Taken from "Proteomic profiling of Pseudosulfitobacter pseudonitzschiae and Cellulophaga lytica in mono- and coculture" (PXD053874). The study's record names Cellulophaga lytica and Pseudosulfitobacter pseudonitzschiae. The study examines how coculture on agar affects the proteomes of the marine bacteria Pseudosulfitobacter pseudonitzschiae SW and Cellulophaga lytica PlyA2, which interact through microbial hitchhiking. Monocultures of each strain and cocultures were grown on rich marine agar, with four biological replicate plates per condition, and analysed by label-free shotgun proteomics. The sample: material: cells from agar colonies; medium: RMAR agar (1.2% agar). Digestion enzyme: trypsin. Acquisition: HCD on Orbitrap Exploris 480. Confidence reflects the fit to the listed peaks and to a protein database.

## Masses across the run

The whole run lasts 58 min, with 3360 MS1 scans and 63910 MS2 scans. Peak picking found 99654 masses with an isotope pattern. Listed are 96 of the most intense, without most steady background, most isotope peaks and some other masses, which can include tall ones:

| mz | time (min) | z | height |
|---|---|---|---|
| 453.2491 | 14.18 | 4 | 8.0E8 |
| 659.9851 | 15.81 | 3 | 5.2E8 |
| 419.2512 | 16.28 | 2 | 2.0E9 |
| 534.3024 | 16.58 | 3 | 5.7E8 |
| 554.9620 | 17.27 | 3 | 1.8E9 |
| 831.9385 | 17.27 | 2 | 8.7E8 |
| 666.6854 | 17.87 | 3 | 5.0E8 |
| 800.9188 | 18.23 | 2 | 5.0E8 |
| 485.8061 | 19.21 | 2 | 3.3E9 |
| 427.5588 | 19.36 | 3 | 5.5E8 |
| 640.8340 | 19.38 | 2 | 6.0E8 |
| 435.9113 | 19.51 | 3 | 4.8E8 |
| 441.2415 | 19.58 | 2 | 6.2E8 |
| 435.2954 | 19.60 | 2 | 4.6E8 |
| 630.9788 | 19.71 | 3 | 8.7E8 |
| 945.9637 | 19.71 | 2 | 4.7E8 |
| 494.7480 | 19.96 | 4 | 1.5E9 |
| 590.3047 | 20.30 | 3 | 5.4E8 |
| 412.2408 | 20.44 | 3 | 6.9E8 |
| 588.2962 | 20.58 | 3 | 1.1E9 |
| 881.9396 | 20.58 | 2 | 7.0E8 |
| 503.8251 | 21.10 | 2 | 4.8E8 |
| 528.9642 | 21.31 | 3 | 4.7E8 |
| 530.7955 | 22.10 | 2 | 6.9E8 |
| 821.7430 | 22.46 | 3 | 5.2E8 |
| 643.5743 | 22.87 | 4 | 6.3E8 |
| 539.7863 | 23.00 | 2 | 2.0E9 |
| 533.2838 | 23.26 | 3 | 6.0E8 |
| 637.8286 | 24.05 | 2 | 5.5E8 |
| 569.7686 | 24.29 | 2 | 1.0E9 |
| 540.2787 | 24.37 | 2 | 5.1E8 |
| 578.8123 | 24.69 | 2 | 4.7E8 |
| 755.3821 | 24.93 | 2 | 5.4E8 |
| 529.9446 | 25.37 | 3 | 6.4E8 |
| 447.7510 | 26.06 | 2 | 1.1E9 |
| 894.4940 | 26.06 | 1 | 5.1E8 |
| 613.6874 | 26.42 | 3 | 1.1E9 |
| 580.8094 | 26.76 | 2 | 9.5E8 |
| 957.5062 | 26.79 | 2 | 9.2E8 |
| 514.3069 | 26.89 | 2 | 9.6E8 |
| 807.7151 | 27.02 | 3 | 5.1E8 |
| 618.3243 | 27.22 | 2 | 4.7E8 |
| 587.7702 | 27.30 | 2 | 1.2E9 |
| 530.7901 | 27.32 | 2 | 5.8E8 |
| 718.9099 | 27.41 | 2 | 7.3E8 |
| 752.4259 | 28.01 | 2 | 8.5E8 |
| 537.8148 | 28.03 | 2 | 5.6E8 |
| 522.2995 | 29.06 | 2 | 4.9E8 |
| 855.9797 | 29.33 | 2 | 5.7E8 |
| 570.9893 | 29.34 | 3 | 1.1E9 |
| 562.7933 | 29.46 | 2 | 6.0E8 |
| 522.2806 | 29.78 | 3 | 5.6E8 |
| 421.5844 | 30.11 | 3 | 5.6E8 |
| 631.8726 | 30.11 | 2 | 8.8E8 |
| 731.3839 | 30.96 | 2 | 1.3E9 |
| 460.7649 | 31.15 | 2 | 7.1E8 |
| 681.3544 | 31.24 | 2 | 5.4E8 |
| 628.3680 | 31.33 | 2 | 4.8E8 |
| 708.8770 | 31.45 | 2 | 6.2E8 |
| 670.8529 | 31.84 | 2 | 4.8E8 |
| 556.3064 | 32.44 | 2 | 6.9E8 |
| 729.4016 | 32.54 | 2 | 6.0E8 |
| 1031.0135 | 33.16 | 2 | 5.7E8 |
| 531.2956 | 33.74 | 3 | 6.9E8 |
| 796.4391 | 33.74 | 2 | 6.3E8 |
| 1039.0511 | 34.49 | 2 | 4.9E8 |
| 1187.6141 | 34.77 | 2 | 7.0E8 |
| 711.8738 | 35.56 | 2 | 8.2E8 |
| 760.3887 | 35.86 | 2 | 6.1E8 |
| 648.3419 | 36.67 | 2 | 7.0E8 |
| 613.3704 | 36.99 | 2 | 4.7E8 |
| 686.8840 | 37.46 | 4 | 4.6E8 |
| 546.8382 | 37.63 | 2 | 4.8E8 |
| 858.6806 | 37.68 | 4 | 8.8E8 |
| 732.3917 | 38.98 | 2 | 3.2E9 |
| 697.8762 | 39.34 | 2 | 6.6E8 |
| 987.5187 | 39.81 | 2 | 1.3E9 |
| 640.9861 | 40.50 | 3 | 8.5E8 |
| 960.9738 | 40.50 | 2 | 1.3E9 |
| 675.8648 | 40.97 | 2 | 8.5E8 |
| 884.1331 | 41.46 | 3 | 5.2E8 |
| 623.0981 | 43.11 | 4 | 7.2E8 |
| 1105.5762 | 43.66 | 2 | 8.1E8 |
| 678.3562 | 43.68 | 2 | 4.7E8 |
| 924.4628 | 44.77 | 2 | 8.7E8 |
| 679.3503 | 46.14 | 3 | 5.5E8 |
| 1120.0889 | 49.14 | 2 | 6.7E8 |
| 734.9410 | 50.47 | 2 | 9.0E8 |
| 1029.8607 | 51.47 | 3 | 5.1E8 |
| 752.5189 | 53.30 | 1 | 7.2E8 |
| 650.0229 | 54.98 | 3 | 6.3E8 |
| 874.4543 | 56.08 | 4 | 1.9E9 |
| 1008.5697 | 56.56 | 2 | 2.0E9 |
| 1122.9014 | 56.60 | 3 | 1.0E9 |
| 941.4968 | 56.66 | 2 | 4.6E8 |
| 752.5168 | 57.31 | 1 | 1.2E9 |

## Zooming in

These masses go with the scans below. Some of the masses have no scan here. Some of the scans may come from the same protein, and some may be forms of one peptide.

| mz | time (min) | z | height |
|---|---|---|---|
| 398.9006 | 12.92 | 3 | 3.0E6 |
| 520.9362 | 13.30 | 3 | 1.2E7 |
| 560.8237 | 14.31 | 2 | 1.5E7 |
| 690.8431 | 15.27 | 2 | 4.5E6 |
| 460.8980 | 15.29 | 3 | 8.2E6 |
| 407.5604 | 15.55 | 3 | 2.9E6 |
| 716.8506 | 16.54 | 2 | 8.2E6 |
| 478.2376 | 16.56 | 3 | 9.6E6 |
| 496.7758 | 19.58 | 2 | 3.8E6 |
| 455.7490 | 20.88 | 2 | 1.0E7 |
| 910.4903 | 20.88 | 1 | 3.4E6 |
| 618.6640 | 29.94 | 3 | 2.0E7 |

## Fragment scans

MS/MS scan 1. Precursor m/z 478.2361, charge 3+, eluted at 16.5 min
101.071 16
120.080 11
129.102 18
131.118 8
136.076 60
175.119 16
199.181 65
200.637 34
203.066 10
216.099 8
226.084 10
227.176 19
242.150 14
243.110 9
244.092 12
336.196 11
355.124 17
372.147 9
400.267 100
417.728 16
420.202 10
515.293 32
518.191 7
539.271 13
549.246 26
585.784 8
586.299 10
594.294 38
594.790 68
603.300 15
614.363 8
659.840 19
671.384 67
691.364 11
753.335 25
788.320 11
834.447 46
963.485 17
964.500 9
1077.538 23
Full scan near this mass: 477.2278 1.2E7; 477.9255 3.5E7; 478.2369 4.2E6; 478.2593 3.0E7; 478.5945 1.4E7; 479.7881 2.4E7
Ion assignments: 691.36 y6; 129.10 y1-H2O; 136.08 immonium Y
Hits:
1. YNTSLYSDDVKK (confidence 0.60)
2. MIVEDIEHYQR (confidence 0.05)
3. none of these (confidence 0.35)
Different peptides fit this precursor.
From: Peptidoglycan-binding lysin domain protein (Celly_0224, F0RH21), if the peptide is right
Probably co-isolated: ILQNEYGVDPKR, 3+, precursor 477.93. Ions: 175.12 y1; 227.18 b2; 400.27 y3; 515.29 y4; 614.36 y5; 671.38 y6; 834.45 y7; 963.49 y8; 1077.54 y9

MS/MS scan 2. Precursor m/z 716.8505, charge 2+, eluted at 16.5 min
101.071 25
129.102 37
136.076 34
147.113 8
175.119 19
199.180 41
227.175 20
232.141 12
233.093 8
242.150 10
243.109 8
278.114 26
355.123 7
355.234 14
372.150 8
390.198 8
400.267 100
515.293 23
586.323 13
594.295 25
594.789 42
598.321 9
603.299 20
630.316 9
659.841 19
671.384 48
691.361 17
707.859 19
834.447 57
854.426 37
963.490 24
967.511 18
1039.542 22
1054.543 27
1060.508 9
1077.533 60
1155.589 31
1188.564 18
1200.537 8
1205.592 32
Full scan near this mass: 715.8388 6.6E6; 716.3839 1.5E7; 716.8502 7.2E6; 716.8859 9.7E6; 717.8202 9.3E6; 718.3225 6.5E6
Ion assignments: 147.11 y1 +K; 691.36 y6; 854.43 y7 +Y; 967.51 y8 +L; 1054.54 y9 +S; 1155.59 y10 +T; 278.11 b2 +YN; 129.10 y1-H2O; 586.32 y5-H2O; 136.08 immonium Y
Hits:
1. YNTSLYSDDVKK (confidence 0.99)
From: Peptidoglycan-binding lysin domain protein (Celly_0224, F0RH21)
Probably co-isolated: ILQNEYGVDPKR, 2+, precursor 716.38. Ions: 175.12 y1; 227.18 b2; 355.23 b3; 400.27 y3; 515.29 y4; 598.32 b5; 671.38 y6; 834.45 y7; 963.49 y8; 1077.53 y9; 1205.59 y10

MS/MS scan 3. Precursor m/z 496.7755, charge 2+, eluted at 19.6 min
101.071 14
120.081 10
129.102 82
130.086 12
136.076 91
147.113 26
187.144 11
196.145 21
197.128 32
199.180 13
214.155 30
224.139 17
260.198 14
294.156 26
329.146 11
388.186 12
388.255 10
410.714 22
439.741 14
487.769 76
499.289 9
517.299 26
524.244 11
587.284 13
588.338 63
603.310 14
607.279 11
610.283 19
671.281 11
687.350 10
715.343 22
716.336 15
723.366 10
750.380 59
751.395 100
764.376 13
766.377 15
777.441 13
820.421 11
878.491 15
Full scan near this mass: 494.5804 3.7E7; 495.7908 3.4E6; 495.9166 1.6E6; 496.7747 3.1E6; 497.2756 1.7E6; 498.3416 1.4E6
Ion assignments: 147.11 y1 +K; 260.20 y2 +L; 388.26 y3 +Q; 517.30 y4 +E; 588.34 y5 +A; 751.40 y6 +Y; 129.10 y1-H2O; 130.09 y1-NH3; 499.29 y4-H2O; 224.14 b2-H2O; 388.19 b3-NH3; 587.28 b5-H2O; 715.34 b6-H2O; 716.34 b6-NH3; 101.07 a1; 214.16 a2; 487.77 precursor-H2O++; 329.15 int(AEQ); 136.08 immonium Y
Hits:
1. QLYAEQLK (confidence 0.99)
From: Peptidoglycan-binding lysin domain protein (Celly_0224, F0RH21)

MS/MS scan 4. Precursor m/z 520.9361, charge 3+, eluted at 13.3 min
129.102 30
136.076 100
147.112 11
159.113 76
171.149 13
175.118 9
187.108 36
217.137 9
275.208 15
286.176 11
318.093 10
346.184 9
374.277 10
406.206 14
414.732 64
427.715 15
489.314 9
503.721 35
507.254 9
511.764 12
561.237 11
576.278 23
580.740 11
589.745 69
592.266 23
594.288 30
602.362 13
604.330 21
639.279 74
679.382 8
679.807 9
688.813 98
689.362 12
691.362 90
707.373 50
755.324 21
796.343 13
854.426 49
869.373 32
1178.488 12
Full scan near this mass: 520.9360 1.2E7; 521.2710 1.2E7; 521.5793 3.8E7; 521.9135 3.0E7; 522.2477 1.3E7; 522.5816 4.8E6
Against scan 2, the neutral mass is about 128.10 Da heavier. Recurring here: scan 2's y1, y6 and y7. Shifted by that mass: that scan's b2 to 406.21 (b3 here).
Ion assignments: 147.11 y1 +K; 275.21 y2 +K; 374.28 y3 +V; 604.33 y5 +DD; 691.36 y6 +S; 346.18 y6++; 854.43 y7 +Y; 427.72 y7++; 406.21 b3 +KYN; 507.25 b4 +T; 594.29 b5 +S; 707.37 b6 +L; 129.10 y1-H2O; 576.28 b5-H2O; 689.36 b6-H2O; 679.38 a6; 318.09 int(SDD); 136.08 immonium Y
Hits:
1. KYNTSLYSDDVKK (confidence 0.99)
From: Peptidoglycan-binding lysin domain protein (Celly_0224, F0RH21)
Probably co-isolated: SVVVGDHNYGEGSSR, 3+, precursor 521.58. Ions: 175.12 y1; 187.11 b2; 286.18 b3; 592.27 y6; 869.37 y8; 1178.49 y11

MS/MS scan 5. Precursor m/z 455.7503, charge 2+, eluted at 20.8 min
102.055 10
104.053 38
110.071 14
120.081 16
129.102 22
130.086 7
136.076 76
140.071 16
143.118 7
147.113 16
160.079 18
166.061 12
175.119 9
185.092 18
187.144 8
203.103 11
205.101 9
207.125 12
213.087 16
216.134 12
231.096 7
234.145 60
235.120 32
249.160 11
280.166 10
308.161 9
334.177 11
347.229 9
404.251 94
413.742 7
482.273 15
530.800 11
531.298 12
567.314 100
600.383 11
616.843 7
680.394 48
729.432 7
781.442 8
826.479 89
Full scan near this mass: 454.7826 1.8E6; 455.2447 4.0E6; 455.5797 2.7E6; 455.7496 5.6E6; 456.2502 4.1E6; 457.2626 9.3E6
Ion assignments: 147.11 y1 +K; 234.15 y2 +S; 347.23 y3 +I; 404.25 y4 +G; 567.31 y5 +Y; 680.39 y6 +L; 781.44 y7 +T; 231.10 b2 +ET; 129.10 y1-H2O; 130.09 y1-NH3; 216.13 y2-H2O; 213.09 b2-H2O; 102.06 a1; 203.10 a2; 334.18 int(LYG); 136.08 immonium Y
Hits:
1. ETLYGISK (confidence 0.99)
From: Peptidoglycan-binding lysin domain protein (Celly_0224, F0RH21)

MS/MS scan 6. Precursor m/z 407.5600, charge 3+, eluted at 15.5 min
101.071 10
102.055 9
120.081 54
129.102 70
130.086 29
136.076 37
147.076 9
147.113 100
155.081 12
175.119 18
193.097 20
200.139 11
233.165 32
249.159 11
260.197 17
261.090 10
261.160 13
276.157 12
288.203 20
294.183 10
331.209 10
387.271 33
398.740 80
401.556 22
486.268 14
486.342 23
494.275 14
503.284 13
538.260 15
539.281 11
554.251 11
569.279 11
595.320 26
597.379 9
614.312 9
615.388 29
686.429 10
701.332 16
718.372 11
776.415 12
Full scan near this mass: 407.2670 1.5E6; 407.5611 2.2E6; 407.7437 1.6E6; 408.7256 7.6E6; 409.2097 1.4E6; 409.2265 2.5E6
Ion assignments: 147.11 y1 +K; 260.20 y2 +I; 503.28 y4 +DQ; 718.37 y6 +SQ; 129.10 y1-H2O; 130.09 y1-NH3; 614.31 y5-NH3; 486.27 b4-NH3; 101.07 a1; 401.56 precursor-H2O+++; 120.08 immonium F
Hits:
1. QFKVSQDQIK (confidence 0.90)
From: Peptidoglycan-binding lysin domain protein (Celly_0224, F0RH21)

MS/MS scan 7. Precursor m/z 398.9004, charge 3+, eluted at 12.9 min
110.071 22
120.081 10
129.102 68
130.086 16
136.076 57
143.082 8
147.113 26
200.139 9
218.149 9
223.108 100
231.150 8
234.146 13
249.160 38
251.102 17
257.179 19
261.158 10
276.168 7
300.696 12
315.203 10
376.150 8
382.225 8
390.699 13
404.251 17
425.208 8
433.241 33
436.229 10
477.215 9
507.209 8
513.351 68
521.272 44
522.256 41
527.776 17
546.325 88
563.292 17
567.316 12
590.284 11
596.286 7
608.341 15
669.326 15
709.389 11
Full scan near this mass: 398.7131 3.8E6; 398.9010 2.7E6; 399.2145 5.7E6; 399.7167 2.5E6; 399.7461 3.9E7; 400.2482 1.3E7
Compared with scan 5, the neutral mass is about 284.19 Da heavier. Shared peaks include scan 5's y1, y2, y4 and y5.
Ion assignments: 147.11 y1 +K; 234.15 y2 +S; 404.25 y4 +GI; 567.32 y5 +Y; 129.10 y1-H2O; 130.09 y1-NH3; 382.23 y7-H2O++; 136.08 immonium Y
Hits:
1. KRETLYGISK (confidence 0.90)
From: Peptidoglycan-binding lysin domain protein (Celly_0224, F0RH21)

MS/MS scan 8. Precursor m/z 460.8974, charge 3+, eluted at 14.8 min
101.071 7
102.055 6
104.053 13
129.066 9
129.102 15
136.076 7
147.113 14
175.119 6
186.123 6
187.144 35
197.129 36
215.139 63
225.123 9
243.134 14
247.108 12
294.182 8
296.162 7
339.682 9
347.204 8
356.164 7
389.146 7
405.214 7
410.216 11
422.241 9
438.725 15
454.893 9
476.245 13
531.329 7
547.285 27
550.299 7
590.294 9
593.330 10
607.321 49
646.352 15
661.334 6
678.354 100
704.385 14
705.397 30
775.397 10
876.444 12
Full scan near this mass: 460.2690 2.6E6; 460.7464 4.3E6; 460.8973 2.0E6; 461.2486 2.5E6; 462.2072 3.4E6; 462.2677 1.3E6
Ion assignments: 175.12 y1 +R; 531.33 y4 +DIK; 646.35 y5 +D; 775.40 y6 +E; 876.44 y7 +T; 438.73 y7++; 389.15 b3-NH3; 101.07 a1; 454.89 precursor-H2O+++; 102.06 immonium E; 136.08 immonium Y
Hits:
1. QYNVTEDDIKR (confidence 0.90)
From: Peptidoglycan-binding lysin domain protein (Celly_0224, F0RH21)

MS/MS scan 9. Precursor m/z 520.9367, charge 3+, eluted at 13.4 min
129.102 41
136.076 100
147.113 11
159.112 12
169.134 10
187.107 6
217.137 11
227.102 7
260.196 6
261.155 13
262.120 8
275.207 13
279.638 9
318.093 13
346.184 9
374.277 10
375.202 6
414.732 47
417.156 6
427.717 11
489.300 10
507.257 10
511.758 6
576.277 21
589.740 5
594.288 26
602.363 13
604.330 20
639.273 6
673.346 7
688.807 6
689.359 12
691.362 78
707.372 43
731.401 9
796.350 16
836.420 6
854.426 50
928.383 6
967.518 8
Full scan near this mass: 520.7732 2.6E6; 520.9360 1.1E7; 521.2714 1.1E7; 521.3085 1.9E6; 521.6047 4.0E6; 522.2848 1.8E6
Same precursor as scan 4 and at about the same time. Recurring here: scan 4's y1, y2, y3, y5, y6, y6++, y7 and y7++.
Ion assignments: 147.11 y1 +K; 275.21 y2 +K; 374.28 y3 +V; 489.30 y4 +D; 604.33 y5 +D; 691.36 y6 +S; 346.18 y6++; 854.43 y7 +Y; 427.72 y7++; 967.52 y8 +L; 507.26 b4; 594.29 b5 +S; 707.37 b6 +L; 129.10 y1-H2O; 673.35 y6-H2O; 836.42 y7-H2O; 576.28 b5-H2O; 689.36 b6-H2O; 318.09 int(SDD); 136.08 immonium Y
Hits:
1. KYNTSLYSDDVKK (confidence 0.99)
From: Peptidoglycan-binding lysin domain protein (Celly_0224, F0RH21)

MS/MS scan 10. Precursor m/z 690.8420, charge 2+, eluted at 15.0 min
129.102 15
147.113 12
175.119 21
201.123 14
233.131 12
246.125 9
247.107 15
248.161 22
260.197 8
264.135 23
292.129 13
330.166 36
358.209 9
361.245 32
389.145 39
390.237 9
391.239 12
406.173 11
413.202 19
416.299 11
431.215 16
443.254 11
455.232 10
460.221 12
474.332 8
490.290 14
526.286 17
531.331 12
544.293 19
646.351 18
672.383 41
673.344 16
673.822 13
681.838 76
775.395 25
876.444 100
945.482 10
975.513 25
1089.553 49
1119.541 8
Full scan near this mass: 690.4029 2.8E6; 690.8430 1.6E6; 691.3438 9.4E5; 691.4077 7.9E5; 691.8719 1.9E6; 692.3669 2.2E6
Same neutral mass as scan 8, in a different charge state and at about the same time. Recurring here: scan 8's y1, y4, y5, y6 and y7.
Ion assignments: 175.12 y1 +R; 416.30 y3 +IK; 531.33 y4 +D; 646.35 y5 +D; 775.40 y6 +E; 876.44 y7 +T; 975.51 y8 +V; 1089.55 y9 +N; 292.13 b2 +QY; 406.17 b3 +N; 389.15 b3-NH3; 264.14 a2; 681.84 precursor-H2O++; 201.12 int(VT); 330.17 int(VTE)
Hits:
1. QYNVTEDDIKR (confidence 0.99)
From: Peptidoglycan-binding lysin domain protein (Celly_0224, F0RH21)

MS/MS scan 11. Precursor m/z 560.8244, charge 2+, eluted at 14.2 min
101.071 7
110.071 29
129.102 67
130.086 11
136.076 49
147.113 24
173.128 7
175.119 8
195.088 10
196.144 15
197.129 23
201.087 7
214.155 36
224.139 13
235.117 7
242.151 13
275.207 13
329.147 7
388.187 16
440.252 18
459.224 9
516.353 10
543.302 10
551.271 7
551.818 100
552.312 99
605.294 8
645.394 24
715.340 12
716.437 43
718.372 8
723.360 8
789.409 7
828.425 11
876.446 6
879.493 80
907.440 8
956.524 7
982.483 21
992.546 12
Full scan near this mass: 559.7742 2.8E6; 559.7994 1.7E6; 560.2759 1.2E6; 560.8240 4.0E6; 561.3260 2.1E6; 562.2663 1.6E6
Relative to scan 3, this peptide measures about 128.10 Da heavier. Recurring here: scan 3's y1. Shifted by that mass: scan 3's y3 to 516.35 (y4 here), y4 to 645.39 (y5 here), y5 to 716.44 (y6 here), y6 to 879.49 (y7 here).
Ion assignments: 147.11 y1 +K; 275.21 y2 +K; 516.35 y4 +QL; 645.39 y5 +E; 716.44 y6 +A; 879.49 y7 +Y; 440.25 y7++; 242.15 b2 +QL; 605.29 b5 +YAE; 129.10 y1-H2O; 130.09 y1-NH3; 224.14 b2-H2O; 388.19 b3-NH3; 459.22 b4-NH3; 715.34 b6-H2O; 828.43 b7-H2O; 956.52 b8-H2O; 101.07 a1; 214.16 a2; 551.82 precursor-H2O++; 552.31 precursor-NH3++; 201.09 int(AE); 329.15 int(AEQ); 136.08 immonium Y
Hits:
1. QLYAEQLKK (confidence 0.99)
From: Peptidoglycan-binding lysin domain protein (Celly_0224, F0RH21)

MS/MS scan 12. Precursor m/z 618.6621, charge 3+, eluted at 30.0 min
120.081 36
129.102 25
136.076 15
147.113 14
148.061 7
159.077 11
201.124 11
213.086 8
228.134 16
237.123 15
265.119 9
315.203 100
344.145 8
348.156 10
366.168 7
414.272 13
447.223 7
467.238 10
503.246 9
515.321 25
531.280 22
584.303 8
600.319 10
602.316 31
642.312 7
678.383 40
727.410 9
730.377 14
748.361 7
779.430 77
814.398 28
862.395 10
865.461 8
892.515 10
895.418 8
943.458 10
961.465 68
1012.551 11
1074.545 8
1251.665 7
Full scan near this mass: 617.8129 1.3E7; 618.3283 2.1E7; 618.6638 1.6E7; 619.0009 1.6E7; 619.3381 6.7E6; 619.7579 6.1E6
Ion assignments: 147.11 y1 +K; 315.20 y3 +PA; 414.27 y4 +V; 515.32 y5 +T; 678.38 y6 +Y; 779.43 y7 +T; 892.52 y8 +I; 1251.67 y11 +PDF; 159.08 b2 +TG; 503.25 b5 +SEK; 602.32 b6 +V; 814.40 b8 +PD; 961.47 b9 +F; 1074.55 b10 +I; 129.10 y1-H2O; 201.12 y2-NH3; 584.30 b6-H2O; 943.46 b9-H2O; 213.09 int(PD); 237.12 int(TY-CO); 265.12 int(TY); 348.16 int(TYT-H2O); 366.17 int(TYT); 120.08 immonium F; 136.08 immonium Y
Hits:
1. TGSEKVPDFITYTVPAK as its M+1 isotope (confidence 0.99)
From: Peptidoglycan-binding lysin domain protein (Celly_0224, F0RH21)

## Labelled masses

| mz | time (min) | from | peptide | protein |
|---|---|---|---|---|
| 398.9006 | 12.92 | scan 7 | KRETLYGISK | Peptidoglycan-binding lysin domain protein (F0RH21) |
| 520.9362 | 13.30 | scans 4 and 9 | KYNTSLYSDDVKK | Peptidoglycan-binding lysin domain protein (F0RH21) |
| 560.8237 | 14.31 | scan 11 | QLYAEQLKK | Peptidoglycan-binding lysin domain protein (F0RH21) |
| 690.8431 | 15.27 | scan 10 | QYNVTEDDIKR | Peptidoglycan-binding lysin domain protein (F0RH21) |
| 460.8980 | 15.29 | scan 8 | QYNVTEDDIKR | Peptidoglycan-binding lysin domain protein (F0RH21) |
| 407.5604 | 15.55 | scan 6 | QFKVSQDQIK | Peptidoglycan-binding lysin domain protein (F0RH21) |
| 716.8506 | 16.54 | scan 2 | YNTSLYSDDVKK | Peptidoglycan-binding lysin domain protein (F0RH21) |
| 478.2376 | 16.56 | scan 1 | YNTSLYSDDVKK (uncertain) | Peptidoglycan-binding lysin domain protein (F0RH21), if the peptide is right |
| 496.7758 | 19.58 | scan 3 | QLYAEQLK | Peptidoglycan-binding lysin domain protein (F0RH21) |
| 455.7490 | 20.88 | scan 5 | ETLYGISK | Peptidoglycan-binding lysin domain protein (F0RH21) |
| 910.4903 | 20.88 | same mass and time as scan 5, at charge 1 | ETLYGISK | Peptidoglycan-binding lysin domain protein (F0RH21) |
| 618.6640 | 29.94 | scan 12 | TGSEKVPDFITYTVPAK as its M+1 isotope | Peptidoglycan-binding lysin domain protein (F0RH21) |

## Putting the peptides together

- Scans 2, 3, 4, 5, 6, 7, 8, 9, 10, 11 and 12: 9 peptides of Peptidoglycan-binding lysin domain protein (Celly_0224, F0RH21). These scans cover residues 126-136, 140-148, 191-223 and 303-319 of its 806 residues. Scan 1 may belong here too.